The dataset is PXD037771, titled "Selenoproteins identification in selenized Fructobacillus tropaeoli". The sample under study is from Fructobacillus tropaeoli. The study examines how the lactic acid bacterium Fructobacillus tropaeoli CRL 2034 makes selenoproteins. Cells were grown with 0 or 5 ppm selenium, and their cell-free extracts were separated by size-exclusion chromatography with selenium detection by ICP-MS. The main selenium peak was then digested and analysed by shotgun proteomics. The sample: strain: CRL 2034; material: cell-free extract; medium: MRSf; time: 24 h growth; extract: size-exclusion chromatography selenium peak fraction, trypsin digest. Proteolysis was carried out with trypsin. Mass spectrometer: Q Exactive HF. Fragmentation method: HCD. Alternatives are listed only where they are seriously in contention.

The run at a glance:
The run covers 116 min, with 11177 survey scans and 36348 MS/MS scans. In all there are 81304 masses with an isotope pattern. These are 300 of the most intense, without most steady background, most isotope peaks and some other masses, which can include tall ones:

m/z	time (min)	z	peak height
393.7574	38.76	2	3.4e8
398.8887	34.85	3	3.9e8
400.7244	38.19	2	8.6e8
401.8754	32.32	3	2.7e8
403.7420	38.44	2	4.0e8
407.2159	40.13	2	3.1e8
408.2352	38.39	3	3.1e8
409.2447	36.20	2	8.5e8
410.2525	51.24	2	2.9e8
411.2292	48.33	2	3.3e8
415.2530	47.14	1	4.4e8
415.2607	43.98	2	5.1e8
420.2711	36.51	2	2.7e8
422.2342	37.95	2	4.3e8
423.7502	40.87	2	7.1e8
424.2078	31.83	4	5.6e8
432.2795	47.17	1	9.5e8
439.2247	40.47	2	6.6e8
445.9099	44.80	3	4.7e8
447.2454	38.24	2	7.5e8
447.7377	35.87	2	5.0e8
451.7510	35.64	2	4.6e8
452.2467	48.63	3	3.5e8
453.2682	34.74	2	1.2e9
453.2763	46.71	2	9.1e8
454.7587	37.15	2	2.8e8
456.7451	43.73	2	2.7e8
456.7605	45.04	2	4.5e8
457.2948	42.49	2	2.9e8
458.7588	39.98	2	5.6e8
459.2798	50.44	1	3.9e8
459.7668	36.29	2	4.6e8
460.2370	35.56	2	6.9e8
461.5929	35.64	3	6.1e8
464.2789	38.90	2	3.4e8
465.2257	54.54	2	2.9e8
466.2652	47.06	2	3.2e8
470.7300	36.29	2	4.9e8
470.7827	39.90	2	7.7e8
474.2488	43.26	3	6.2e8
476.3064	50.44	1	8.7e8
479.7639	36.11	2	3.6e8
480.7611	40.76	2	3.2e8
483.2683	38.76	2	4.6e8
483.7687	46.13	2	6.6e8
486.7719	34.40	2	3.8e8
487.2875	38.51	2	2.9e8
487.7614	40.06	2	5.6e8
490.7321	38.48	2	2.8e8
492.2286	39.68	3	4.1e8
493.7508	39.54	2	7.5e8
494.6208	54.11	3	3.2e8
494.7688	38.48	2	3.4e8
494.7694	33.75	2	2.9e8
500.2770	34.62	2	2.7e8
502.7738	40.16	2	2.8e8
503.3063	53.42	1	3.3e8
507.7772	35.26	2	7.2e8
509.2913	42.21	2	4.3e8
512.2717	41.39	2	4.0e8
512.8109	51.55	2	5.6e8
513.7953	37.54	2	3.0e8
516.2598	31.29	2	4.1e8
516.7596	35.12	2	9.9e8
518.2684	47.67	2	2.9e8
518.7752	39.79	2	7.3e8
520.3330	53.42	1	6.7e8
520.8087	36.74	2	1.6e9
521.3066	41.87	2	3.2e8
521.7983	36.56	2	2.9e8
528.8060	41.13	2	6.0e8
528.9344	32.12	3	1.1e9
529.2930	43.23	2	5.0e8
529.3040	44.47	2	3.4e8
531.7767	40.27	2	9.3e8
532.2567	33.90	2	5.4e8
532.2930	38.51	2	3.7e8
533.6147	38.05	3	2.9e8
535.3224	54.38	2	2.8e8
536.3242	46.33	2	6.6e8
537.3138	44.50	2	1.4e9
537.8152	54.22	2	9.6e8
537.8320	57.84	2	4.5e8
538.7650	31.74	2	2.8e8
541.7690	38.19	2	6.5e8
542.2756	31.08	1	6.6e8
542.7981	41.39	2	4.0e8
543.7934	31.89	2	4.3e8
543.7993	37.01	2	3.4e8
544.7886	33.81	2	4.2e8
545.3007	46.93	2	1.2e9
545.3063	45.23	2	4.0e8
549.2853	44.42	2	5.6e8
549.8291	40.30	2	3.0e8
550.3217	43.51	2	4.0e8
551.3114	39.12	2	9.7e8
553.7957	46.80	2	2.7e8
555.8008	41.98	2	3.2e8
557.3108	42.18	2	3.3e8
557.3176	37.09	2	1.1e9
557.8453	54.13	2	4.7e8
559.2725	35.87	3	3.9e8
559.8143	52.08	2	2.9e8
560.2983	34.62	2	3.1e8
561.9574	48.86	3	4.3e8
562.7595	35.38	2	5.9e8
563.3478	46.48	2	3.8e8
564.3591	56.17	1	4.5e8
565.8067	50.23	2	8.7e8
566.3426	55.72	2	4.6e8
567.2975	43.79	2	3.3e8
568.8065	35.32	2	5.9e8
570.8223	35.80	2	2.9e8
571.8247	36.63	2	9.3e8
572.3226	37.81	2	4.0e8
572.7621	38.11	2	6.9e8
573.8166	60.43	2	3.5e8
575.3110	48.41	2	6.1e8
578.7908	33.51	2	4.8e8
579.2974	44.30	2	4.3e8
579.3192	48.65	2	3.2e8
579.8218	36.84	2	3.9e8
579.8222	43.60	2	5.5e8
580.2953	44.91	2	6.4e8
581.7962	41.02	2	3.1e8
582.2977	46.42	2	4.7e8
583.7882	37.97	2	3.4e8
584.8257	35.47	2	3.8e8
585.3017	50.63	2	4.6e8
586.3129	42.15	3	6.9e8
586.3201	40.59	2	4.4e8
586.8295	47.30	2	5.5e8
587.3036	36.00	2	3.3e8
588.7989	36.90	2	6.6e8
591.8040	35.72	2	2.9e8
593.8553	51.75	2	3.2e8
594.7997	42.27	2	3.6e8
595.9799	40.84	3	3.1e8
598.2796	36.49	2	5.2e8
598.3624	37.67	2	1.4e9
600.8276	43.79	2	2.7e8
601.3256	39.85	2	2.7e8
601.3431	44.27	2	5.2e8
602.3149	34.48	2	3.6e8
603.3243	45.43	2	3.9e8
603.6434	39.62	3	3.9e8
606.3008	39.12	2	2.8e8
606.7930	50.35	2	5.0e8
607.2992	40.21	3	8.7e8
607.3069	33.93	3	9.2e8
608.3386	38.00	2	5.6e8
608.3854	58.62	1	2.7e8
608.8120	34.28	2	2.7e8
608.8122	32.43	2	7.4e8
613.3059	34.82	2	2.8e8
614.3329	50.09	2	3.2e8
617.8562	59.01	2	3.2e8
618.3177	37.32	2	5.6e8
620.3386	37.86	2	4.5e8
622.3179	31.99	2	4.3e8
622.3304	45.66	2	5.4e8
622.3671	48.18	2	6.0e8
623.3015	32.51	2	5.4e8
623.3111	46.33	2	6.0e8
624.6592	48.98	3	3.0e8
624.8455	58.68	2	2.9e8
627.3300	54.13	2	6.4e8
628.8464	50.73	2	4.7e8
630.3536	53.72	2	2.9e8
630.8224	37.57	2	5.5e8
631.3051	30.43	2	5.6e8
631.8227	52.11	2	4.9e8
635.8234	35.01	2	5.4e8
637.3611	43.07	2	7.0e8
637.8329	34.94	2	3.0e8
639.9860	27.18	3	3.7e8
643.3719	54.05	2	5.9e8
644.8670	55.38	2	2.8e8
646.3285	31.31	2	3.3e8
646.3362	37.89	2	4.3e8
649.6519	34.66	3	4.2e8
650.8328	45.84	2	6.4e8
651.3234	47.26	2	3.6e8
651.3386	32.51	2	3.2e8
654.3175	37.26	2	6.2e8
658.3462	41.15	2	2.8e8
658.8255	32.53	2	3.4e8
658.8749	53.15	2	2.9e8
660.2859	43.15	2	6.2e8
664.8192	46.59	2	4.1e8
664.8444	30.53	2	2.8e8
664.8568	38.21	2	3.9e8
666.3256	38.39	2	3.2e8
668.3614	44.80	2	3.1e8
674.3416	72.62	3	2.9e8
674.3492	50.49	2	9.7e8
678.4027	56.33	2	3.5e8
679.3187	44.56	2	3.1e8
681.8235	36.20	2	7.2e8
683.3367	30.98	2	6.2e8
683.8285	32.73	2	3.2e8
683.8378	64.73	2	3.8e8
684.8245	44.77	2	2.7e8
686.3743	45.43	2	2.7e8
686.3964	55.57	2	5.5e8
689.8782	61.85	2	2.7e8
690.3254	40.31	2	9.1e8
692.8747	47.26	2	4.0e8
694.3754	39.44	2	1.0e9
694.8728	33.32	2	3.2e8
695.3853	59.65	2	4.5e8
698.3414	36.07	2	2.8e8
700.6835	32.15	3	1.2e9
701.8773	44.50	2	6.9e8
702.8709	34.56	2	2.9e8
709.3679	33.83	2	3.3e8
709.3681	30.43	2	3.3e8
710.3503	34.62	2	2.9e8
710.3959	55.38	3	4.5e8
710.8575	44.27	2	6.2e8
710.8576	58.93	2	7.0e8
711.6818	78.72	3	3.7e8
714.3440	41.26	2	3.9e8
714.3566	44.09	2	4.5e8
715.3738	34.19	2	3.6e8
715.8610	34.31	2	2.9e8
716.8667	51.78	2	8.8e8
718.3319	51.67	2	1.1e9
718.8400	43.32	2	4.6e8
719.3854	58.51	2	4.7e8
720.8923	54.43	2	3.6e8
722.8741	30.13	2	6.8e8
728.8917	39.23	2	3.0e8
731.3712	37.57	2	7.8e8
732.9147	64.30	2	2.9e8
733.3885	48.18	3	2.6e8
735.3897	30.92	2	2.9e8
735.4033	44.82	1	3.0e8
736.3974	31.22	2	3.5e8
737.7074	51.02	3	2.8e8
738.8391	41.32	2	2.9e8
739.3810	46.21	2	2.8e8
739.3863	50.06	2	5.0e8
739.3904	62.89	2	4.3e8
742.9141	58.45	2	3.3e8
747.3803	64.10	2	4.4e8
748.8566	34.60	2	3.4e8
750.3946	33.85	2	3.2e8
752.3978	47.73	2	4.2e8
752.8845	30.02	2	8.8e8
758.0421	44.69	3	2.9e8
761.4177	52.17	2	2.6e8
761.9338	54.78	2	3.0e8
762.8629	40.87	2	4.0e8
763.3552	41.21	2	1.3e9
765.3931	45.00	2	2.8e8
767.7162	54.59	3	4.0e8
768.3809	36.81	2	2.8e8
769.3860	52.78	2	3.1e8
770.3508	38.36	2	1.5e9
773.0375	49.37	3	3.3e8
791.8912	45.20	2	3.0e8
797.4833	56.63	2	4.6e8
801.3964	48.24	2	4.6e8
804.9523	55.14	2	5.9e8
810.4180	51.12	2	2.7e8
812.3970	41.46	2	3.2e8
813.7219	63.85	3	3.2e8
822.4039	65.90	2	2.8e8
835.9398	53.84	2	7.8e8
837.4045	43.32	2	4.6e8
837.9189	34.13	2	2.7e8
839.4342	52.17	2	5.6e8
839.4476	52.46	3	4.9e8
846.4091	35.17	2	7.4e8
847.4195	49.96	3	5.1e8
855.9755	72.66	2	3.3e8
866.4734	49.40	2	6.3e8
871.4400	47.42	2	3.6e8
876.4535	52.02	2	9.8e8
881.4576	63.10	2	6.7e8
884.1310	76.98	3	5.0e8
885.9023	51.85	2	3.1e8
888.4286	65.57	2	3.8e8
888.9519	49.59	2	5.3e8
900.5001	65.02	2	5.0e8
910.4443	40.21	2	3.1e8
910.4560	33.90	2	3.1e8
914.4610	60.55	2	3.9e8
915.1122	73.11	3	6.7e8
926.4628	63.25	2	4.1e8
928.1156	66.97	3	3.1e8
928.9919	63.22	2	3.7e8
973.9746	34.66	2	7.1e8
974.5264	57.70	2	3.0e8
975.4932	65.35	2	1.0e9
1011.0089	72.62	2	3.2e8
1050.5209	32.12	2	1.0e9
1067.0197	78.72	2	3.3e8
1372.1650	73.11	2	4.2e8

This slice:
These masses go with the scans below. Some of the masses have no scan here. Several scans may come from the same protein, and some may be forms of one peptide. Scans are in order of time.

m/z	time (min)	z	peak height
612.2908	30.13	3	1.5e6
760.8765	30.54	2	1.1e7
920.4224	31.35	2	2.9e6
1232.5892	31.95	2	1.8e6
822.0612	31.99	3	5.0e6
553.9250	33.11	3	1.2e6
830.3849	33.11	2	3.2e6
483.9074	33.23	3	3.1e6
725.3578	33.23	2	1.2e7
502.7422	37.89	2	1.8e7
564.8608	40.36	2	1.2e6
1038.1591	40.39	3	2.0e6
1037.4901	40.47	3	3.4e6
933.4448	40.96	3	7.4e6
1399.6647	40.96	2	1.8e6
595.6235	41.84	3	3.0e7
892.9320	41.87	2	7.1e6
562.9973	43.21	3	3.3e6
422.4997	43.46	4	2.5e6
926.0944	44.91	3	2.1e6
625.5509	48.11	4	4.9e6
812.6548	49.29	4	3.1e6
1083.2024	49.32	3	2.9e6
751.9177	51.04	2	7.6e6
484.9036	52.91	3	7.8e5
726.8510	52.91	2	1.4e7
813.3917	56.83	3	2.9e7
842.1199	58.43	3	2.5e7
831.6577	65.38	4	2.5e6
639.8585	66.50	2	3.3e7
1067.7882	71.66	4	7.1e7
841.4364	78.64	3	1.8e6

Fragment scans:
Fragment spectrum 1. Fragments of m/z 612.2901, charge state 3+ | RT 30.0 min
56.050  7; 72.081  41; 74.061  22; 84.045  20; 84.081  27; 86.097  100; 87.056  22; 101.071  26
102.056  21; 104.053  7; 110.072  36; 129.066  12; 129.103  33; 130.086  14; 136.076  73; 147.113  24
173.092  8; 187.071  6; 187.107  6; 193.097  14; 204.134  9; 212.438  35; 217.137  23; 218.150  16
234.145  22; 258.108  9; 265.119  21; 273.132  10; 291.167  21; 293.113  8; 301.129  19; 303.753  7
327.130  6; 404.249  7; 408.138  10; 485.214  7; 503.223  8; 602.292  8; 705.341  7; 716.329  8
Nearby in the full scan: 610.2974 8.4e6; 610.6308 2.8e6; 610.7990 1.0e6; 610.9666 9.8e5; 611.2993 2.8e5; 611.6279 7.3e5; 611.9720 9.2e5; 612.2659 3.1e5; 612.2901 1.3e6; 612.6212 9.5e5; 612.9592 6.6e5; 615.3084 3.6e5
Call: HYTTVNNTAQDDALSGK, 0.99
From: Gram-positive cocci surface proteins LPxTG domain-containing protein (R53137_KAKDMLNK_01483, A0ABM9N162)
Ion assignments: V immonium = 72.081 | y1(2+) = 74.061 | Q-NH3 immonium = 84.045 | K-NH3 immonium = 84.081 | L/I immonium = 86.097 | N immonium = 87.056 | Q immonium = 101.071 | H immonium = 110.072 | y1-H2O = 129.103 | y1-NH3 = 130.086 | Y immonium = 136.076 | y1 = 147.113 | int(TA) = 173.092 | int(DA) = 187.071 | y2-NH3 = 187.107 | y2 = 204.134 | int(YT) = 265.119 | a2 = 273.132 | y3 = 291.167 | b2 = 301.129 | y4 = 404.249 | b4-H2O = 485.214 | b4 = 503.223 | b5 = 602.292 | y7 = 705.341 | b6 = 716.329

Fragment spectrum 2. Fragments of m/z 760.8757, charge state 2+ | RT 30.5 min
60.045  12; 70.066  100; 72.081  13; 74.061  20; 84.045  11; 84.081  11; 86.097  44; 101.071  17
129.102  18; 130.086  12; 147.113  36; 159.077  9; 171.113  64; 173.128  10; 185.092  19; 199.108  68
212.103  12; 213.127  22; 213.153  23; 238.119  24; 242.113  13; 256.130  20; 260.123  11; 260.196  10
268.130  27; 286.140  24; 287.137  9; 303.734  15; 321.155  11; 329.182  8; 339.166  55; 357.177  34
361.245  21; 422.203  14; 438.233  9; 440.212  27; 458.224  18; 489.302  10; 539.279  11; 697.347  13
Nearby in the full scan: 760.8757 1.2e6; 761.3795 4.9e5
Call: TPSATVSDDSAQTIK, 0.99
From: Gram-positive cocci surface proteins LPxTG domain-containing protein (R53137_KAKDMLNK_01483, A0ABM9N162)
Ion assignments: S immonium = 60.045 | P immonium = 70.066 | V immonium = 72.081 | a1 = 74.061 | Q-NH3 immonium = 84.045 | K-NH3 immonium = 84.081 | L/I immonium = 86.097 | Q immonium = 101.071 | y1-H2O = 129.102 | y1-NH3 = 130.086 | y1 = 147.113 | int(SA) = 159.077 | a2 = 171.113 | int(PS) = 185.092 | b2 = 199.108 | int(PSA-H2O) = 238.119 | int(SAT-H2O) = 242.113 | int(PSA) = 256.130 | int(SAT) = 260.123 | y2 = 260.196 | b3-H2O = 268.130 | b3 = 286.140 | int(SAQ) = 287.137 | a4 = 329.182 | b4-H2O = 339.166 | b4 = 357.177 | y3 = 361.245 | b5-H2O = 440.212 | b5 = 458.224 | y4 = 489.302 | b6-H2O = 539.279

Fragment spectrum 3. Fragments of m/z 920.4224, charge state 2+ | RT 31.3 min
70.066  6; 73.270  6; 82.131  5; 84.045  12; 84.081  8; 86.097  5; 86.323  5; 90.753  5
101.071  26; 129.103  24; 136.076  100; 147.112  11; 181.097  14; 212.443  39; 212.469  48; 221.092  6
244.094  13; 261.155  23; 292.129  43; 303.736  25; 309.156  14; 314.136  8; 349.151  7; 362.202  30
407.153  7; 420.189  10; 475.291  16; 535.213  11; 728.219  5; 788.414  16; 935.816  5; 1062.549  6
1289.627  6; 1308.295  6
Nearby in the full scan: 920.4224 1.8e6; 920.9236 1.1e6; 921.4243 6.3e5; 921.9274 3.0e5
Call: AGYQDGSQSGTPTDLTNK, 0.90
From: Gram-positive cocci surface proteins LPxTG domain-containing protein (R53137_KAKDMLNK_01483, A0ABM9N162)
Ion assignments: P immonium = 70.066 | Q-NH3 immonium = 84.045 | K-NH3 immonium = 84.081 | L/I immonium = 86.097 | a2 = 101.071 | y1-H2O = 129.103 | Y immonium = 136.076 | y1 = 147.112 | int(GY) = 221.092 | int(QD) = 244.094 | y2 = 261.155 | b3 = 292.129 | int(PTD) = 314.136 | int(GYQ) = 349.151 | y3 = 362.202 | int(YQD) = 407.153 | b4 = 420.189 | y4 = 475.291 | b5 = 535.213 | y7 = 788.414

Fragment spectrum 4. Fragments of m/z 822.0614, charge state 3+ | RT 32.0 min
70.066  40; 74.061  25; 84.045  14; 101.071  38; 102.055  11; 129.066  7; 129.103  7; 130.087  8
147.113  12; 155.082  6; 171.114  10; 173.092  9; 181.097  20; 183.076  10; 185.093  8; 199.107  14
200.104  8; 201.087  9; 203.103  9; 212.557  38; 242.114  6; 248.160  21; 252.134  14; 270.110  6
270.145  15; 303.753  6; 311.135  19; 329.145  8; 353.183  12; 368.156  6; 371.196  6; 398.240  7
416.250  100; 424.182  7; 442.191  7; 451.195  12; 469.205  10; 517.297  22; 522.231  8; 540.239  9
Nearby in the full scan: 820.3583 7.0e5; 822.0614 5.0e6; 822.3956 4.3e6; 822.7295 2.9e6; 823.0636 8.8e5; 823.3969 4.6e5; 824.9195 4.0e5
Call: EAQGTATSAEPTATTTTDNVTPATK, 0.90
From: Gram-positive cocci surface proteins LPxTG domain-containing protein (R53137_KAKDMLNK_01483, A0ABM9N162)
Ion assignments: P immonium = 70.066 | y1(2+) = 74.061 | E-H2O immonium = 84.045 | Q immonium = 101.071 | a1 = 102.055 | y1-H2O = 129.103 | y1-NH3 = 130.087 | y1 = 147.113 | int(PT-CO) = 171.114 | a2 = 173.092 | int(PT-H2O) = 181.097 | b2-H2O = 183.076 | int(TT-H2O) = 185.093 | int(PT) = 199.107 | int(AQ) = 200.104 | b2 = 201.087 | int(TT) = 203.103 | y2 = 248.160 | int(PTA-H2O) = 252.134 | int(PTA) = 270.145 | b3-H2O = 311.135 | b3 = 329.145 | b4-H2O = 368.156 | y4-H2O = 398.240 | y4 = 416.250 | b5-H2O = 469.205 | y5 = 517.297 | b6-H2O = 540.239

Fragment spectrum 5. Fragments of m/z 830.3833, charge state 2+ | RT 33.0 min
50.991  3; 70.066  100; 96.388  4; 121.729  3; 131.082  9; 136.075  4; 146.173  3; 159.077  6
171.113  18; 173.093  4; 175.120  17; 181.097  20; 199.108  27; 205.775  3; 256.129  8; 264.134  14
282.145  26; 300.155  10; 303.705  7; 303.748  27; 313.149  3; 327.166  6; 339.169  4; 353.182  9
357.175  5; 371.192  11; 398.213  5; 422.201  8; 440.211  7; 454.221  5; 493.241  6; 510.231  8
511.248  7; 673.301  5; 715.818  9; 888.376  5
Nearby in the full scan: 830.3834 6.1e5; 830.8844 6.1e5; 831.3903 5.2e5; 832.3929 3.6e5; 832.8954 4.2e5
Call: SAPTTATAASQYGYDR, 0.90
From: Gram-positive cocci surface proteins LPxTG domain-containing protein (R53137_KAKDMLNK_01483, A0ABM9N162)
Ion assignments: P immonium = 70.066 | a2 = 131.082 | Y immonium = 136.075 | b2 = 159.077 | int(PT-CO) = 171.113 | int(TA) = 173.093 | y1 = 175.120 | int(PT-H2O) = 181.097 | int(PT) = 199.108 | b3 = 256.129 | int(PTT-H2O) = 282.145 | int(PTT) = 300.155 | b4-H2O = 339.169 | b4 = 357.175 | int(APTT) = 371.192 | b5-H2O = 440.211 | y4 = 510.231 | b6-H2O = 511.248 | y5 = 673.301 | y7 = 888.376

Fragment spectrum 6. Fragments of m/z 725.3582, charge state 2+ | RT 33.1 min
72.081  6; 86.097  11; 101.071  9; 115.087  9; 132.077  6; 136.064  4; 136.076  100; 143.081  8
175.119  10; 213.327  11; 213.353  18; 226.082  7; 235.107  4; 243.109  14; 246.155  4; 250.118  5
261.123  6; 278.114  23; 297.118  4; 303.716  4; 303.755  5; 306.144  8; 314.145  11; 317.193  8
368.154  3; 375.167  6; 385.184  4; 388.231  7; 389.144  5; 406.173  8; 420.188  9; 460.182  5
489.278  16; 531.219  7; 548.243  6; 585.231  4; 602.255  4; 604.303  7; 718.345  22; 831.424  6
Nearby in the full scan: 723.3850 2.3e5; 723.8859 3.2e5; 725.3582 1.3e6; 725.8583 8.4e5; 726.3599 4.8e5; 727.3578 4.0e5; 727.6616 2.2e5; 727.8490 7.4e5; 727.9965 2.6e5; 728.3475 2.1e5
Call: AAYNQAINDTAAAR, 0.99
From: Gram-positive cocci surface proteins LPxTG domain-containing protein (R53137_KAKDMLNK_01483, A0ABM9N162)
Ion assignments: L/I immonium = 86.097 | Q immonium = 101.071 | a2 = 115.087 | Y immonium = 136.076 | b2 = 143.081 | y1 = 175.119 | int(AY) = 235.107 | int(NQ) = 243.109 | y2 = 246.155 | int(YN-CO) = 250.118 | int(YN) = 278.114 | b3 = 306.144 | int(NQA) = 314.145 | y3 = 317.193 | y4 = 388.231 | int(YNQ) = 406.173 | b4 = 420.188 | y5 = 489.278 | b5-NH3 = 531.219 | b5 = 548.243 | b6-NH3 = 602.255 | y6 = 604.303 | y7 = 718.345 | y8 = 831.424

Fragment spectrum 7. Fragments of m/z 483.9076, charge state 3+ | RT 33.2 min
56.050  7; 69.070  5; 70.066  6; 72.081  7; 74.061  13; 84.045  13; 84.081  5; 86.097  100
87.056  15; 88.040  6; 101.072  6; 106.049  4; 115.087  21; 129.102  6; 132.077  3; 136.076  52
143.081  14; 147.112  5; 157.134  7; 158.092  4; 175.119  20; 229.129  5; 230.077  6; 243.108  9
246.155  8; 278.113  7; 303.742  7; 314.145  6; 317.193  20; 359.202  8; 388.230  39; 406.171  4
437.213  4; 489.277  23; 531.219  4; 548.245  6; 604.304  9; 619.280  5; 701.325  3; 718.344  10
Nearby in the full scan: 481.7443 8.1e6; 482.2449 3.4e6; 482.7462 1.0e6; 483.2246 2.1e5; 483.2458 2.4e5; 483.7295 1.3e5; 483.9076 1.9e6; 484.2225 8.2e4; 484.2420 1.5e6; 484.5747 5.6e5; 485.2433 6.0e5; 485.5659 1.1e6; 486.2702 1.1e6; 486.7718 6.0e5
Same neutral mass as scan 6, at another charge and at about the same time. The peaks in common include that scan's b5, y1, y2, y3, y4, y5, y6 and y7.
Call: AAYNQAINDTAAAR, 0.99
From: Gram-positive cocci surface proteins LPxTG domain-containing protein (R53137_KAKDMLNK_01483, A0ABM9N162)
Ion assignments: T immonium = 74.061 | Q-NH3 immonium = 84.045 | L/I immonium = 86.097 | N immonium = 87.056 | D immonium = 88.040 | Q immonium = 101.072 | a2 = 115.087 | Y immonium = 136.076 | b2 = 143.081 | y1-NH3 = 158.092 | y1 = 175.119 | y2-NH3 = 229.129 | int(ND) = 230.077 | int(NQ) = 243.108 | y2 = 246.155 | int(YN) = 278.113 | int(NQA) = 314.145 | y3 = 317.193 | y4 = 388.230 | int(YNQ) = 406.171 | y5 = 489.277 | b5-NH3 = 531.219 | b5 = 548.245 | y6 = 604.304 | b6 = 619.280 | y7-NH3 = 701.325 | y7 = 718.344

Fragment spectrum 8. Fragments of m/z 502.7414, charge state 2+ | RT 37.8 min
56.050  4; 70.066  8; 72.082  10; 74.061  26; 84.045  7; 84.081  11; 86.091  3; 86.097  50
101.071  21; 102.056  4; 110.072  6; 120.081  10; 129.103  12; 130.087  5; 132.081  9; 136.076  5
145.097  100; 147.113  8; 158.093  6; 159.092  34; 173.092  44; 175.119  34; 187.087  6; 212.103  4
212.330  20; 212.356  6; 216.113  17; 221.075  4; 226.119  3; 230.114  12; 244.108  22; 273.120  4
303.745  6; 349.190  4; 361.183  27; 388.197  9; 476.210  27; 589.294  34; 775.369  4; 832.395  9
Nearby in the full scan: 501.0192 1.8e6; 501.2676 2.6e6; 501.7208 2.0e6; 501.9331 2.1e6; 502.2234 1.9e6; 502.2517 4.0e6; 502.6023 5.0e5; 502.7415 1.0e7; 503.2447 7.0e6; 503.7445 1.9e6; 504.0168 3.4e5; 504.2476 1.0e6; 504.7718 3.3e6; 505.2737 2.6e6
Call: TAGWIDADR, 0.99
From: Thiol-disulfide isomerase or thioredoxin (TrxA) (R53137_KAKDMLNK_00766, A0ABN9YR86)
Ion assignments: a1 = 74.061 | L/I immonium = 86.097 | a2 = 145.097 | y1-NH3 = 158.093 | W immonium = 159.092 | b2 = 173.092 | y1 = 175.119 | b3-H2O = 212.103 | int(GW-CO) = 216.113 | b3 = 230.114 | int(GW) = 244.108 | y2-NH3 = 273.120 | y3 = 361.183 | y4 = 476.210 | y5 = 589.294 | y6 = 775.369 | y7 = 832.395

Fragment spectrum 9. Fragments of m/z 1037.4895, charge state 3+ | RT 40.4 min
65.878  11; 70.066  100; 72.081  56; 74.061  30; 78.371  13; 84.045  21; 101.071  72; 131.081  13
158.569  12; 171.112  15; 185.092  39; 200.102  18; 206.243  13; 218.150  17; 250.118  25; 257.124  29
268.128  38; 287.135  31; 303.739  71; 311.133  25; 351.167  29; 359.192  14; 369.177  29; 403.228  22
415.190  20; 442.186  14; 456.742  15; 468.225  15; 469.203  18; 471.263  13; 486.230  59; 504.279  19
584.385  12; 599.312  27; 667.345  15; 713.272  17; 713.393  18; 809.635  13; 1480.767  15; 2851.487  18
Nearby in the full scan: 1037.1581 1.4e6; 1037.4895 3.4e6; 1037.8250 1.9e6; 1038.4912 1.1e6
Call: SAQQAITDGENGVTTPSTTPTDQAAYTNAAK at M+1, 0.65; SAQQAITDGEN[Deamidated]GVTTPSTTPTDQAAYTNAAK, 0.25
From: Gram-positive cocci surface proteins LPxTG domain-containing protein (R53137_KAKDMLNK_01483, A0ABM9N162)
Ion assignments for the leading candidate: P immonium = 70.066 | V immonium = 72.081 | y1(2+) = 74.061 | E-H2O immonium = 84.045 | Q immonium = 101.071 | a2 = 131.081 | int(PS) = 185.092 | int(AQ) = 200.102 | y2 = 218.150 | int(QQ) = 257.124 | b3 = 287.135 | int(GVTT) = 359.192 | y4 = 403.228 | b4 = 415.190 | b5-H2O = 468.225 | b5-NH3 = 469.203 | b5 = 486.230 | y5 = 504.279 | b6 = 599.312 | y6 = 667.345

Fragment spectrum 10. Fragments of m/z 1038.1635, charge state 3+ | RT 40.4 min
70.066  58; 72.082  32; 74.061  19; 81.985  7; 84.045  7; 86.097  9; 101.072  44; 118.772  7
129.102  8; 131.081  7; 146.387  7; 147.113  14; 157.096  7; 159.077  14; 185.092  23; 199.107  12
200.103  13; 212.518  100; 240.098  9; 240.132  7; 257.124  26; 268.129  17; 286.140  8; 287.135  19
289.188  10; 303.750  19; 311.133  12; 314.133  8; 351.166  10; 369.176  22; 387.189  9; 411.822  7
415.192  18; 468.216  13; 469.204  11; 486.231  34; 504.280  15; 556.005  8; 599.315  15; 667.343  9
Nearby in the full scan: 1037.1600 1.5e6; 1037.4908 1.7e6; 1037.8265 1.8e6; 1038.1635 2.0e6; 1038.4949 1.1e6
Call: SAQQAITDGENGVTTPSTTPTDQAAYTNAAK at M+3, 0.85; SAQQAITDGEN[Deamidated]GVTTPSTTPTDQAAYTNAAK at M+2, 0.05
From: Gram-positive cocci surface proteins LPxTG domain-containing protein (R53137_KAKDMLNK_01483, A0ABM9N162)
Ion assignments for the leading candidate: P immonium = 70.066 | V immonium = 72.082 | y1(2+) = 74.061 | E-H2O immonium = 84.045 | L/I immonium = 86.097 | Q immonium = 101.072 | y1-H2O = 129.102 | a2 = 131.081 | y1 = 147.113 | int(GV) = 157.096 | b2 = 159.077 | int(PS) = 185.092 | int(TP) = 199.107 | int(AQ) = 200.103 | int(QQ) = 257.124 | int(TPS-H2O) = 268.129 | int(TPS) = 286.140 | b3 = 287.135 | y3 = 289.188 | int(PTD) = 314.133 | int(ITDG) = 387.189 | b4 = 415.192 | b5-H2O = 468.216 | b5-NH3 = 469.204 | b5 = 486.231 | y5 = 504.280 | b6 = 599.315 | y6 = 667.343

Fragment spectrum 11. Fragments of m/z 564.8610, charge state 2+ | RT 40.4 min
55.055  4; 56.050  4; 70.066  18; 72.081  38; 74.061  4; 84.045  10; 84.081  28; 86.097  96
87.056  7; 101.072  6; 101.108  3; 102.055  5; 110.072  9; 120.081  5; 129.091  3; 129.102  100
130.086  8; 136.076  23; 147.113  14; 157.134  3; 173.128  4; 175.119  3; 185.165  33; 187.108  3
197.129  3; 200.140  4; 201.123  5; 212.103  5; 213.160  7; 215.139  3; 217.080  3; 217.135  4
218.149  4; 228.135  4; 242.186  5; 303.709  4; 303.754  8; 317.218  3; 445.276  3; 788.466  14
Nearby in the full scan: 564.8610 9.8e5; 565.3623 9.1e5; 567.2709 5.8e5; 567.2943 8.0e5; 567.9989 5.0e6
Call: VIKPFVQGIK, 0.99
From: Thiol-disulfide isomerase or thioredoxin (TrxA) (R53137_KAKDMLNK_00766, A0ABN9YR86)
Ion assignments: P immonium = 70.066 | V immonium = 72.081 | Q-NH3 immonium = 84.045 | K-NH3 immonium = 84.081 | L/I immonium = 86.097 | Q immonium = 101.072 | K immonium = 101.108 | F immonium = 120.081 | y1-H2O = 129.102 | y1-NH3 = 130.086 | y1 = 147.113 | a2 = 185.165 | int(VQ-CO) = 200.140 | b2 = 213.160 | int(VQ) = 228.135 | y2-H2O = 242.186 | y3 = 317.218 | y4 = 445.276 | y7 = 788.466

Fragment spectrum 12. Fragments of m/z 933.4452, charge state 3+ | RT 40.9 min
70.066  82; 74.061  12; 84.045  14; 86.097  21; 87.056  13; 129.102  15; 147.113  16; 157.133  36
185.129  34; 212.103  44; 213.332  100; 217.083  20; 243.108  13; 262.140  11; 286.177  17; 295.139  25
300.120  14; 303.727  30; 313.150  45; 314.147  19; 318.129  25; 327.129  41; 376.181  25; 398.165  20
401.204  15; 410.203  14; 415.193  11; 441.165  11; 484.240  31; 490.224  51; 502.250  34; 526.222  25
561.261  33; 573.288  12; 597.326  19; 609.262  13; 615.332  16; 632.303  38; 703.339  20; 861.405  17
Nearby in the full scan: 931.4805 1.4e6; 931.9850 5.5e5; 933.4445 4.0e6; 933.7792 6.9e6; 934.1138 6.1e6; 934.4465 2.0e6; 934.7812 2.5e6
Call: ALTDTLAGNAPTNPNDAQTAGTAAANNDK, 0.90
From: Gram-positive cocci surface proteins LPxTG domain-containing protein (R53137_KAKDMLNK_01483, A0ABM9N162)
Ion assignments: P immonium = 70.066 | y1(2+) = 74.061 | Q-NH3 immonium = 84.045 | L/I immonium = 86.097 | N immonium = 87.056 | y1-H2O = 129.102 | y1 = 147.113 | a2 = 157.133 | b2 = 185.129 | int(NP) = 212.103 | int(TD) = 217.083 | int(AGN) = 243.108 | y2 = 262.140 | b3 = 286.177 | int(PTN-H2O) = 295.139 | int(TDT-H2O) = 300.120 | int(PTN) = 313.150 | int(AGNA) = 314.147 | int(TDT) = 318.129 | int(PND) = 327.129 | y3 = 376.181 | int(PNDA) = 398.165 | b4 = 401.204 | int(PTNP) = 410.203 | b5-H2O = 484.240 | y4 = 490.224 | b5 = 502.250 | int(PNDAQ) = 526.222 | y5 = 561.261 | b6-H2O = 597.326 | b6 = 615.332 | y6 = 632.303 | y7 = 703.339 | y9 = 861.405

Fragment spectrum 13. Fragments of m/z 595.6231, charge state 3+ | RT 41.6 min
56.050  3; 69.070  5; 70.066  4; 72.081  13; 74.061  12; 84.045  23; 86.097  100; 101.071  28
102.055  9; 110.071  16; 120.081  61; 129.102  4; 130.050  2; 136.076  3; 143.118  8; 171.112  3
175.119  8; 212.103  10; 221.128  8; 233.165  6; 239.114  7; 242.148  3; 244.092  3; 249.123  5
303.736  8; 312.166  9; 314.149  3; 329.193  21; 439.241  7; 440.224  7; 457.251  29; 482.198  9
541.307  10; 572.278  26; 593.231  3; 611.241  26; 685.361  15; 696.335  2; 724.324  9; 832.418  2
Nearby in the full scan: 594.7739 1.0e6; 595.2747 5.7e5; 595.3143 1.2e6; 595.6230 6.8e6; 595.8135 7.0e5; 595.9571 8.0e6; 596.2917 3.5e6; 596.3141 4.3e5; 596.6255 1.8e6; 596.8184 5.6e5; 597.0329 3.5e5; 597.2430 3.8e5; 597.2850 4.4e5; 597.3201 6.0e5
Call: HTNEEIQTFIDQPGR, 0.99
From: Thiol-disulfide isomerase or thioredoxin (TrxA) (R53137_KAKDMLNK_00766, A0ABN9YR86)
Ion assignments: P immonium = 70.066 | T immonium = 74.061 | E-H2O immonium = 84.045 | L/I immonium = 86.097 | Q immonium = 101.071 | E immonium = 102.055 | H immonium = 110.071 | F immonium = 120.081 | y1 = 175.119 | int(TF-CO) = 221.128 | b2 = 239.114 | int(IQ) = 242.148 | int(NE) = 244.092 | int(TF) = 249.123 | y3-NH3 = 312.166 | y3 = 329.193 | y4-H2O = 439.241 | y4-NH3 = 440.224 | y4 = 457.251 | b4 = 482.198 | y5 = 572.278 | b5-H2O = 593.231 | b5 = 611.241 | y6 = 685.361 | a6 = 696.335 | b6 = 724.324

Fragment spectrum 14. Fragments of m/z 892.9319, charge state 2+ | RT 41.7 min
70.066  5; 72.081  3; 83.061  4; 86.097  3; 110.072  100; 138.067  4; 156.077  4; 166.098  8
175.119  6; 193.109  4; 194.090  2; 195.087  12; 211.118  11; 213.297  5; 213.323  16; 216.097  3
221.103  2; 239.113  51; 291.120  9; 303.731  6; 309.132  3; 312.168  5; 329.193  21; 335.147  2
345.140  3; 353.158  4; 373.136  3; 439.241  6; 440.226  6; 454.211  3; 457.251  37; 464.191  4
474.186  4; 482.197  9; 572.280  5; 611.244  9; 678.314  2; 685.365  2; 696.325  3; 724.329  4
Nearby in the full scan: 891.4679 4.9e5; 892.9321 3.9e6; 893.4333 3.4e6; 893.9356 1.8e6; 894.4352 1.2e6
The same neutral mass as scan 13, at another charge and at about the same time. The peaks in common include that scan's b4, b5, b6, y1, y3, y4, y5 and y6.
Call: HTNEEIQTFIDQPGR, 0.99
From: Thiol-disulfide isomerase or thioredoxin (TrxA) (R53137_KAKDMLNK_00766, A0ABN9YR86)
Ion assignments: P immonium = 70.066 | L/I immonium = 86.097 | H immonium = 110.072 | y1 = 175.119 | a2 = 211.118 | int(TN) = 216.097 | b2-H2O = 221.103 | b2 = 239.113 | y3-NH3 = 312.168 | y3 = 329.193 | b3-H2O = 335.147 | int(TNE) = 345.140 | b3 = 353.158 | int(NEE) = 373.136 | y4-H2O = 439.241 | y4-NH3 = 440.226 | y4 = 457.251 | b4-H2O = 464.191 | int(TNEE) = 474.186 | b4 = 482.197 | y5 = 572.280 | b5 = 611.244 | y6 = 685.365 | b6 = 724.329

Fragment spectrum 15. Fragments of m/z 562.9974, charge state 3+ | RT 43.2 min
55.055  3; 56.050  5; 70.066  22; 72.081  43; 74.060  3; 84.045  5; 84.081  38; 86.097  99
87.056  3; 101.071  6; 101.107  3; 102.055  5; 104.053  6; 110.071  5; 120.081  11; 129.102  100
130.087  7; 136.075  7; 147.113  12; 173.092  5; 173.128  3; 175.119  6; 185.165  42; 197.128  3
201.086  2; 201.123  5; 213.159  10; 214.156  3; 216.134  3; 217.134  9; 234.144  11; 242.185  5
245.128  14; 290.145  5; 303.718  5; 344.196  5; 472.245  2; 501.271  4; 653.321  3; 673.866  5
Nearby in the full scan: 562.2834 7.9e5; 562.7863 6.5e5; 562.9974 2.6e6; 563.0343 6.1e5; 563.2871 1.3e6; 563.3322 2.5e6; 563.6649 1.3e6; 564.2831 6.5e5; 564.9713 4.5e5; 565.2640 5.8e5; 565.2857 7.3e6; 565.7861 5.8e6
Call: VIKPFVQGIKDEVSK, 0.90
From: Thiol-disulfide isomerase or thioredoxin (TrxA) (R53137_KAKDMLNK_00766, A0ABN9YR86)
Ion assignments: P immonium = 70.066 | V immonium = 72.081 | y1(2+) = 74.060 | E-H2O immonium = 84.045 | K-NH3 immonium = 84.081 | L/I immonium = 86.097 | Q immonium = 101.071 | K immonium = 101.107 | E immonium = 102.055 | F immonium = 120.081 | y1-H2O = 129.102 | y1-NH3 = 130.087 | y1 = 147.113 | a2 = 185.165 | b2 = 213.159 | y2-H2O = 216.134 | int(PF-CO) = 217.134 | y2 = 234.144 | int(IK) = 242.185 | int(PF) = 245.128 | int(PFV) = 344.196 | y12(2+) = 673.866

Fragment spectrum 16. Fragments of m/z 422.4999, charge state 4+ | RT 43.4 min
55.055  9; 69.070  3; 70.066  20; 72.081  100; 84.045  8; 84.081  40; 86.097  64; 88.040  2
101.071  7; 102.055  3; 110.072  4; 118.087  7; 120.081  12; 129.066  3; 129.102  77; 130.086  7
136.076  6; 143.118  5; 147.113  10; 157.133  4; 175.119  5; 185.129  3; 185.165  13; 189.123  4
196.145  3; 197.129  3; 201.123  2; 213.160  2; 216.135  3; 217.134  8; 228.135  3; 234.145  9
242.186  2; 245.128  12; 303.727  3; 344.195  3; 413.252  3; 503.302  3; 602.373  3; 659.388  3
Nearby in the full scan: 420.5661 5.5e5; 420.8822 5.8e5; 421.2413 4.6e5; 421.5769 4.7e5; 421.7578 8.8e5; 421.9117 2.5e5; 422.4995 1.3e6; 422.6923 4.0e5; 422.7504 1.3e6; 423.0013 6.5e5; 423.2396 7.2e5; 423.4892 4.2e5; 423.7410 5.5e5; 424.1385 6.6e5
The same neutral mass as scan 15, at another charge and at about the same time. Shared peaks include scan 15's b2, y1 and y2.
Call: VIKPFVQGIKDEVSK, 0.60
From: Thiol-disulfide isomerase or thioredoxin (TrxA) (R53137_KAKDMLNK_00766, A0ABN9YR86), if the peptide is right
Ion assignments: P immonium = 70.066 | V immonium = 72.081 | E-H2O immonium = 84.045 | K-NH3 immonium = 84.081 | L/I immonium = 86.097 | D immonium = 88.040 | Q immonium = 101.071 | E immonium = 102.055 | F immonium = 120.081 | y1-H2O = 129.102 | y1-NH3 = 130.086 | y1 = 147.113 | a2 = 185.165 | b2 = 213.160 | y2-H2O = 216.135 | int(PF-CO) = 217.134 | int(VQ) = 228.135 | y2 = 234.145 | int(IK) = 242.186 | int(PF) = 245.128 | int(PFV) = 344.195

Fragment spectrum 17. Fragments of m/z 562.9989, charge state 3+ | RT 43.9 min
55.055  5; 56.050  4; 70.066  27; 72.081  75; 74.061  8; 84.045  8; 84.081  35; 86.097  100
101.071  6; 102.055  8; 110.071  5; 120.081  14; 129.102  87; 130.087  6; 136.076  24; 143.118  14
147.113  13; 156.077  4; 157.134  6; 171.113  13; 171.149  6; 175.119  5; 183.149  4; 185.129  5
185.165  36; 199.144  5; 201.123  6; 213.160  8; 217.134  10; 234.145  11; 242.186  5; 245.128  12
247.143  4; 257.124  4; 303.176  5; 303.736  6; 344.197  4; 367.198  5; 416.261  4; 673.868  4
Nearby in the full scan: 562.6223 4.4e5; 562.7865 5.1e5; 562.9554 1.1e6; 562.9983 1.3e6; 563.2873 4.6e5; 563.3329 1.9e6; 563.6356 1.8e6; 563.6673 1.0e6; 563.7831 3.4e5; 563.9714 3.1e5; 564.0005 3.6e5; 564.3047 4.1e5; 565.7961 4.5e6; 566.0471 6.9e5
Same precursor as scan 15. Shared peaks include scan 15's b2, y1, y1(2+), y2 and y12(2+).
Call: VIKPFVQGIKDEVSK, 0.90
From: Thiol-disulfide isomerase or thioredoxin (TrxA) (R53137_KAKDMLNK_00766, A0ABN9YR86)
Ion assignments: P immonium = 70.066 | V immonium = 72.081 | y1(2+) = 74.061 | E-H2O immonium = 84.045 | K-NH3 immonium = 84.081 | L/I immonium = 86.097 | Q immonium = 101.071 | E immonium = 102.055 | F immonium = 120.081 | y1-H2O = 129.102 | y1-NH3 = 130.087 | int(GI-CO) = 143.118 | y1 = 147.113 | int(GI) = 171.113 | a2 = 185.165 | b2 = 213.160 | int(PF-CO) = 217.134 | y2 = 234.145 | int(IK) = 242.186 | int(PF) = 245.128 | int(FV) = 247.143 | int(PFV) = 344.197 | y12(2+) = 673.868

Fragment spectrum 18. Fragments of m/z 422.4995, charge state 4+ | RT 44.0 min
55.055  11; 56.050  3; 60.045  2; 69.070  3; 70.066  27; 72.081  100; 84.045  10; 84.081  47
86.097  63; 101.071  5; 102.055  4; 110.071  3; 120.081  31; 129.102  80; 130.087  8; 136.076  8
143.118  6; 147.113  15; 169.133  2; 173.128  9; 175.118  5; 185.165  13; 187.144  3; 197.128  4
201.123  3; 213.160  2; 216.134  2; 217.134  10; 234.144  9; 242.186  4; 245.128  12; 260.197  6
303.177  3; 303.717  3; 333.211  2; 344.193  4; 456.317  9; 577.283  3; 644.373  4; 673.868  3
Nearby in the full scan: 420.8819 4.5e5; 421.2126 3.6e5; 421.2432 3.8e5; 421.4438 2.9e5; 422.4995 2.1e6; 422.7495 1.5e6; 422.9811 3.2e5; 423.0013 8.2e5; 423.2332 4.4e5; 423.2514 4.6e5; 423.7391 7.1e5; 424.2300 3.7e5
Same neutral mass as scan 15, in a different charge state. Recurring here: that scan's b2, y1, y2 and y12(2+).
Call: VIKPFVQGIKDEVSK, 0.90
From: Thiol-disulfide isomerase or thioredoxin (TrxA) (R53137_KAKDMLNK_00766, A0ABN9YR86)
Ion assignments: S immonium = 60.045 | P immonium = 70.066 | V immonium = 72.081 | E-H2O immonium = 84.045 | K-NH3 immonium = 84.081 | L/I immonium = 86.097 | Q immonium = 101.071 | E immonium = 102.055 | F immonium = 120.081 | y1-H2O = 129.102 | y1-NH3 = 130.087 | y1 = 147.113 | a2 = 185.165 | b2 = 213.160 | y2-H2O = 216.134 | int(PF-CO) = 217.134 | y2 = 234.144 | int(IK) = 242.186 | int(PF) = 245.128 | y3 = 333.211 | y5 = 577.283 | y12(2+) = 673.868

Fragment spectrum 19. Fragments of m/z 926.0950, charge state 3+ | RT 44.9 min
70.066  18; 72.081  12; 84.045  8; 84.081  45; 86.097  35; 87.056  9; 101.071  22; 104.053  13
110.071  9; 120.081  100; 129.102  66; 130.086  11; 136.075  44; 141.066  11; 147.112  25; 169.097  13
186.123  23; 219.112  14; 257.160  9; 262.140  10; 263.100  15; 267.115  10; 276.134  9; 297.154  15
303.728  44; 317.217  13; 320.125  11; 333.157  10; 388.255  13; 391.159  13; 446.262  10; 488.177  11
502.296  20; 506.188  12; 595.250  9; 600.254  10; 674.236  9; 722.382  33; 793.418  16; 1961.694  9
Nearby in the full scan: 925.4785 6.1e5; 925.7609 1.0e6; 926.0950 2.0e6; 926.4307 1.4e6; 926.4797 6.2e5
Call: AGFDDANAGKPAQSTDAAYMAGYNAGLK at M+1, 0.90
From: Gram-positive cocci surface proteins LPxTG domain-containing protein (R53137_KAKDMLNK_01483, A0ABM9N162)
Ion assignments: P immonium = 70.066 | Q-NH3 immonium = 84.045 | K-NH3 immonium = 84.081 | L/I immonium = 86.097 | N immonium = 87.056 | a2 = 101.071 | M immonium = 104.053 | F immonium = 120.081 | y1-H2O = 129.102 | y1-NH3 = 130.086 | Y immonium = 136.075 | y1 = 147.112 | int(PA) = 169.097 | int(GK) = 186.123 | int(AGK) = 257.160 | int(FD) = 263.100 | b3 = 276.134 | int(PAQ) = 297.154 | y3 = 317.217 | int(GFD) = 320.125 | y4 = 388.255 | b4 = 391.159 | b5-H2O = 488.177 | y5 = 502.296 | b5 = 506.188 | b7-NH3 = 674.236 | y7 = 722.382 | y8 = 793.418

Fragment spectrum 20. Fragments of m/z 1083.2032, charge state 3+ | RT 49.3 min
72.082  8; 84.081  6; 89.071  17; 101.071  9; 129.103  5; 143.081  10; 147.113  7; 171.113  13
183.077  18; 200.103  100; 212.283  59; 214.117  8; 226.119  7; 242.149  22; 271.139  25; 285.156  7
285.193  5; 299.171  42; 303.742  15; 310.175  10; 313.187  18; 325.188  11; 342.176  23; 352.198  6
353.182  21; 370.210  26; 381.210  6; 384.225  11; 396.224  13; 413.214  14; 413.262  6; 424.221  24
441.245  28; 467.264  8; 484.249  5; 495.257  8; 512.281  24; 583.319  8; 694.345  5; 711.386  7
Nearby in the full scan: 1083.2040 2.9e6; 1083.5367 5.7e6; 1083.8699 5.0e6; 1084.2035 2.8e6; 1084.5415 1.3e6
Call: AQVAAAQAAVAANPDASDELNSKDPLANYAYK, 0.90
From: Gram-positive cocci surface proteins LPxTG domain-containing protein (R53137_KAKDMLNK_01483, A0ABM9N162)
Ion assignments: V immonium = 72.082 | K-NH3 immonium = 84.081 | Q immonium = 101.071 | y1-H2O = 129.103 | int(AA) = 143.081 | y1 = 147.113 | int(VA) = 171.113 | b2-NH3 = 183.077 | b2 = 200.103 | int(AAA) = 214.117 | int(VAA) = 242.149 | int(AAQ) = 271.139 | b3 = 299.171 | y2 = 310.175 | int(VAAA) = 313.187 | int(AAAQ) = 342.176 | b4-H2O = 352.198 | b4-NH3 = 353.182 | b4 = 370.210 | y3 = 381.210 | int(PLAN) = 396.224 | y7-NH3(2+) = 413.214 | b5-NH3 = 424.221 | b5 = 441.245 | b6-NH3 = 495.257 | b6 = 512.281 | b8-NH3 = 694.345 | b8 = 711.386

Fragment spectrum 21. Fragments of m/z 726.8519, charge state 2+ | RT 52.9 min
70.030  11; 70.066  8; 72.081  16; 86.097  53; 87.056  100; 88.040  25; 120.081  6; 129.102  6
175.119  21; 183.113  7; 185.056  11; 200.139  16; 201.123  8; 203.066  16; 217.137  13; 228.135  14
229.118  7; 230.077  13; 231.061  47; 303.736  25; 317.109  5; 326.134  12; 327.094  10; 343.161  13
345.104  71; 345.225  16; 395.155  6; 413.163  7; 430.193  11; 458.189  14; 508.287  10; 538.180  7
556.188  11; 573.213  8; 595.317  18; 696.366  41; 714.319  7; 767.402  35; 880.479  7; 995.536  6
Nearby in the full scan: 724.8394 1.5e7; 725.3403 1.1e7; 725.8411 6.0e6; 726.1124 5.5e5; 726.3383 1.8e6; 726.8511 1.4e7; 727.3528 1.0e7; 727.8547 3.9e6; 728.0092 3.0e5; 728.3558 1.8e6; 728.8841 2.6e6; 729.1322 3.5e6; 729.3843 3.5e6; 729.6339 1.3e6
Call: DDNLDLATSYGLR, 0.99
From: Thiol-disulfide isomerase or thioredoxin (TrxA) (R53137_KAKDMLNK_00766, A0ABN9YR86)
Ion assignments: L/I immonium = 86.097 | N immonium = 87.056 | a1 = 88.040 | y1 = 175.119 | int(NL-CO) = 200.139 | int(LD-CO) = 201.123 | a2 = 203.066 | int(NL) = 228.135 | int(LD) = 229.118 | int(DN) = 230.077 | b2 = 231.061 | a3 = 317.109 | b3-H2O = 327.094 | int(DNL) = 343.161 | b3 = 345.104 | y3 = 345.225 | a4 = 430.193 | b4 = 458.189 | y4 = 508.287 | b5-NH3 = 556.188 | b5 = 573.213 | y5 = 595.317 | y6 = 696.366 | y7 = 767.402 | y8 = 880.479

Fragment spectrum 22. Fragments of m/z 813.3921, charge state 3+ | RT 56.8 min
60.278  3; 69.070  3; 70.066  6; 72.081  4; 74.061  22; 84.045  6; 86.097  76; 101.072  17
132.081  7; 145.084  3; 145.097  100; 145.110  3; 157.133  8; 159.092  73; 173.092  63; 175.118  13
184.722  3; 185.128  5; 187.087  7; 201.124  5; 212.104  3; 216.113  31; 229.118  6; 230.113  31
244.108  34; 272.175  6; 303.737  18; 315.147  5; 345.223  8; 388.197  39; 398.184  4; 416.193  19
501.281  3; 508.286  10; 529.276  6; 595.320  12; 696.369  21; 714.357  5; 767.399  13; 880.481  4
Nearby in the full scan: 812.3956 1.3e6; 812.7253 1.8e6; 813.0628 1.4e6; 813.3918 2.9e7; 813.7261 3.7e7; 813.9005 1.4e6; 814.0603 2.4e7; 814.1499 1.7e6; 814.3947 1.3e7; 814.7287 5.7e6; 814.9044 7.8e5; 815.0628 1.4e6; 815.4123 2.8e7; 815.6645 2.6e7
Compared with scan 21, the neutral mass is about 985.47 Da heavier. The peaks in common include that scan's y1, y3, y4, y5, y6, y7 and y8.
Call: TAGWIDADRDDNLDLATSYGLR, 0.99
From: Thiol-disulfide isomerase or thioredoxin (TrxA) (R53137_KAKDMLNK_00766, A0ABN9YR86)
Ion assignments: a1 = 74.061 | L/I immonium = 86.097 | a2 = 145.097 | int(LA-CO) = 157.133 | W immonium = 159.092 | b2 = 173.092 | y1 = 175.118 | int(LA) = 185.128 | int(ID-CO) = 201.124 | b3-H2O = 212.104 | int(GW-CO) = 216.113 | int(ID) = 229.118 | b3 = 230.113 | int(GW) = 244.108 | int(AGW) = 315.147 | y3 = 345.223 | a4 = 388.197 | b4-H2O = 398.184 | b4 = 416.193 | a5 = 501.281 | y4 = 508.286 | b5 = 529.276 | y5 = 595.320 | y6 = 696.369 | y7 = 767.399 | y8 = 880.481

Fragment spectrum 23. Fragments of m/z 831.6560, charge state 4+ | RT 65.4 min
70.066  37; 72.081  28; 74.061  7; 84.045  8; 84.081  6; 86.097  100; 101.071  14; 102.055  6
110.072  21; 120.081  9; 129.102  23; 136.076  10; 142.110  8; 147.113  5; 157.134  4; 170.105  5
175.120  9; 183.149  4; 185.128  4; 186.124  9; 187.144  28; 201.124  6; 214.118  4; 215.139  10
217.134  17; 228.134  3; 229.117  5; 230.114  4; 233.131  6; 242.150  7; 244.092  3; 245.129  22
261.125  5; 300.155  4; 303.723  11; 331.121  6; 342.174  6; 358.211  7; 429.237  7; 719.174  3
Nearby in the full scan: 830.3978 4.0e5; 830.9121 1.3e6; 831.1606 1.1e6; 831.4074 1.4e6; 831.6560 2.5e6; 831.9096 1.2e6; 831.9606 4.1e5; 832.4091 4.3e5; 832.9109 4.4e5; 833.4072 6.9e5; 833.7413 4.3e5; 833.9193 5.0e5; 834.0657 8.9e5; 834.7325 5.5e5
Call: no peptide assigned

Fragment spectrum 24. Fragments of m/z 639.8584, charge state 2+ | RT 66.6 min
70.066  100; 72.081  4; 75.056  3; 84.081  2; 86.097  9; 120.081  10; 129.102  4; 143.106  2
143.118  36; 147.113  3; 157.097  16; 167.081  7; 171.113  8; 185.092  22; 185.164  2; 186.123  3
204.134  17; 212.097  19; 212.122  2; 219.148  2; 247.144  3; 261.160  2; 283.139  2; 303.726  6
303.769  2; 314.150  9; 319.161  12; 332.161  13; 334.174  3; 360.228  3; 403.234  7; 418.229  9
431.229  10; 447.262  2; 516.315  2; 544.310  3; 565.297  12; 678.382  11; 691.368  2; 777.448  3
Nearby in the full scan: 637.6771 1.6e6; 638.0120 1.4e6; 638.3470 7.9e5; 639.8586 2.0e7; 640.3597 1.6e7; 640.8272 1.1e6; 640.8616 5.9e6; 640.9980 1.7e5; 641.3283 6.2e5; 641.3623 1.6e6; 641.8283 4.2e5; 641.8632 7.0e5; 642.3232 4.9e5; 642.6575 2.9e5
Call: GIPSFVLFVDGK, 0.99
From: Thiol-disulfide isomerase or thioredoxin (TrxA) (R53137_KAKDMLNK_00766, A0ABN9YR86)
Ion assignments: P immonium = 70.066 | V immonium = 72.081 | K-NH3 immonium = 84.081 | L/I immonium = 86.097 | F immonium = 120.081 | y1-H2O = 129.102 | a2 = 143.118 | y1 = 147.113 | int(PS-CO) = 157.097 | int(PS-H2O) = 167.081 | b2 = 171.113 | int(PS) = 185.092 | y2-H2O = 186.123 | y2 = 204.134 | int(FV-CO) = 219.148 | int(FV) = 247.144 | int(LF) = 261.160 | int(PSF-H2O) = 314.150 | y3 = 319.161 | int(PSF) = 332.161 | int(SFV) = 334.174 | int(FVL) = 360.228 | y4 = 418.229 | int(PSFV) = 431.229 | int(SFVL) = 447.262 | int(PSFVL) = 544.310 | y5 = 565.297 | y6 = 678.382 | y7 = 777.448

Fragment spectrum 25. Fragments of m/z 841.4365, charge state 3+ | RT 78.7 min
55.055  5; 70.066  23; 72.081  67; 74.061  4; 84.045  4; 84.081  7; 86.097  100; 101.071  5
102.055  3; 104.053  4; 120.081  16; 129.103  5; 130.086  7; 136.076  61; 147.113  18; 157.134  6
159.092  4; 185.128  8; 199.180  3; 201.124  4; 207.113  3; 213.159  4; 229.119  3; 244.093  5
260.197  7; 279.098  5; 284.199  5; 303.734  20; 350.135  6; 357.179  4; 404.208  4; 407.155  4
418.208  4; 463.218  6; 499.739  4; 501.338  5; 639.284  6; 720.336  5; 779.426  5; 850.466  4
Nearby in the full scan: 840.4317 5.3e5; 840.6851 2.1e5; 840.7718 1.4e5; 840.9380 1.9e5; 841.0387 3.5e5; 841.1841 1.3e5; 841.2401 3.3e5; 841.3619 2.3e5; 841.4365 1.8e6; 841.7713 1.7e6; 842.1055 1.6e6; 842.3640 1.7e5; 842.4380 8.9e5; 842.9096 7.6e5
Call: APNNQNPVYVLAYDLAYDQLLK, 0.90
From: Gram-positive cocci surface proteins LPxTG domain-containing protein (R53137_KAKDMLNK_01483, A0ABM9N162)
Ion assignments: P immonium = 70.066 | V immonium = 72.081 | y1(2+) = 74.061 | Q-NH3 immonium = 84.045 | K-NH3 immonium = 84.081 | L/I immonium = 86.097 | Q immonium = 101.071 | y1-H2O = 129.103 | y1-NH3 = 130.086 | Y immonium = 136.076 | y1 = 147.113 | int(LA-CO) = 157.134 | int(LA) = 185.128 | int(DL-CO) = 201.124 | int(VL) = 213.159 | int(DL) = 229.119 | int(DQ) = 244.093 | y2 = 260.197 | int(YD) = 279.098 | int(VLA) = 284.199 | int(AYD) = 350.135 | int(DQL) = 357.179 | int(YDQ) = 407.155 | int(LAYD) = 463.218 | y4 = 501.338 | b6 = 639.284 | y6 = 779.426 | y7 = 850.466

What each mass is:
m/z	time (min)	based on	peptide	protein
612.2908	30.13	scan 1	HYTTVNNTAQDDALSGK	Gram-positive cocci surface proteins LPxTG domain-containing protein (A0ABM9N162)
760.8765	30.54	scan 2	TPSATVSDDSAQTIK	Gram-positive cocci surface proteins LPxTG domain-containing protein (A0ABM9N162)
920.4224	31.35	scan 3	AGYQDGSQSGTPTDLTNK	Gram-positive cocci surface proteins LPxTG domain-containing protein (A0ABM9N162)
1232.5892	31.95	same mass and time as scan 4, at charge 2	EAQGTATSAEPTATTTTDNVTPATK	Gram-positive cocci surface proteins LPxTG domain-containing protein (A0ABM9N162)
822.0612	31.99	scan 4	EAQGTATSAEPTATTTTDNVTPATK	Gram-positive cocci surface proteins LPxTG domain-containing protein (A0ABM9N162)
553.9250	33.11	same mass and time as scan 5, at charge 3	SAPTTATAASQYGYDR	Gram-positive cocci surface proteins LPxTG domain-containing protein (A0ABM9N162)
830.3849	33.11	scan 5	SAPTTATAASQYGYDR	Gram-positive cocci surface proteins LPxTG domain-containing protein (A0ABM9N162)
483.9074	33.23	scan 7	AAYNQAINDTAAAR	Gram-positive cocci surface proteins LPxTG domain-containing protein (A0ABM9N162)
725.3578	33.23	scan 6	AAYNQAINDTAAAR	Gram-positive cocci surface proteins LPxTG domain-containing protein (A0ABM9N162)
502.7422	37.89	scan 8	TAGWIDADR	Thiol-disulfide isomerase or thioredoxin (TrxA) (A0ABN9YR86)
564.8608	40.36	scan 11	VIKPFVQGIK	Thiol-disulfide isomerase or thioredoxin (TrxA) (A0ABN9YR86)
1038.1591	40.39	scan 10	SAQQAITDGENGVTTPSTTPTDQAAYTNAAK at M+3	Gram-positive cocci surface proteins LPxTG domain-containing protein (A0ABM9N162)
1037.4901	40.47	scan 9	SAQQAITDGENGVTTPSTTPTDQAAYTNAAK at M+1 (uncertain)	Gram-positive cocci surface proteins LPxTG domain-containing protein (A0ABM9N162)
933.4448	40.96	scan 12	ALTDTLAGNAPTNPNDAQTAGTAAANNDK	Gram-positive cocci surface proteins LPxTG domain-containing protein (A0ABM9N162)
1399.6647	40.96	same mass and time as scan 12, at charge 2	ALTDTLAGNAPTNPNDAQTAGTAAANNDK	Gram-positive cocci surface proteins LPxTG domain-containing protein (A0ABM9N162)
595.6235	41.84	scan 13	HTNEEIQTFIDQPGR	Thiol-disulfide isomerase or thioredoxin (TrxA) (A0ABN9YR86)
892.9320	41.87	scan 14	HTNEEIQTFIDQPGR	Thiol-disulfide isomerase or thioredoxin (TrxA) (A0ABN9YR86)
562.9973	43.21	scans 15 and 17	VIKPFVQGIKDEVSK	Thiol-disulfide isomerase or thioredoxin (TrxA) (A0ABN9YR86)
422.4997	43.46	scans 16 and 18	VIKPFVQGIKDEVSK	Thiol-disulfide isomerase or thioredoxin (TrxA) (A0ABN9YR86)
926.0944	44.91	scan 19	AGFDDANAGKPAQSTDAAYMAGYNAGLK at M+1	Gram-positive cocci surface proteins LPxTG domain-containing protein (A0ABM9N162)
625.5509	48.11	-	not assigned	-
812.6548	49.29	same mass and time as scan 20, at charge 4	AQVAAAQAAVAANPDASDELNSKDPLANYAYK	Gram-positive cocci surface proteins LPxTG domain-containing protein (A0ABM9N162)
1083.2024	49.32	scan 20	AQVAAAQAAVAANPDASDELNSKDPLANYAYK	Gram-positive cocci surface proteins LPxTG domain-containing protein (A0ABM9N162)
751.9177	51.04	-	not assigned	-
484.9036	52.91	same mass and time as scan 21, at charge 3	DDNLDLATSYGLR	Thiol-disulfide isomerase or thioredoxin (TrxA) (A0ABN9YR86)
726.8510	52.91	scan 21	DDNLDLATSYGLR	Thiol-disulfide isomerase or thioredoxin (TrxA) (A0ABN9YR86)
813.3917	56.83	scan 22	TAGWIDADRDDNLDLATSYGLR	Thiol-disulfide isomerase or thioredoxin (TrxA) (A0ABN9YR86)
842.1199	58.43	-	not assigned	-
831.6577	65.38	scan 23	not assigned	-
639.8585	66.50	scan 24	GIPSFVLFVDGK	Thiol-disulfide isomerase or thioredoxin (TrxA) (A0ABN9YR86)
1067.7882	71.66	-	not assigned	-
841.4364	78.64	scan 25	APNNQNPVYVLAYDLAYDQLLK	Gram-positive cocci surface proteins LPxTG domain-containing protein (A0ABM9N162)

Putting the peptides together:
- Scans 1, 2, 3, 4, 5, 6, 7, 9, 10, 12, 19, 20 and 25: 11 peptides of Gram-positive cocci surface proteins LPxTG domain-containing protein (R53137_KAKDMLNK_01483, A0ABM9N162). These scans cover residues 1865-1895, 1918-1931, 1972-2000, 2011-2057, 2801-2818, 2849-2864, 2867-2911, 3006-3027 and 3030-3054 of its 3096 residues.
- Scans 8, 11, 13, 14, 15, 17, 18, 21, 22 and 24: 7 peptides of Thiol-disulfide isomerase or thioredoxin (TrxA) (R53137_KAKDMLNK_00766, A0ABN9YR86). These scans cover residues 7-21 and 36-84 of its 109 residues. Scan 16 may belong here too.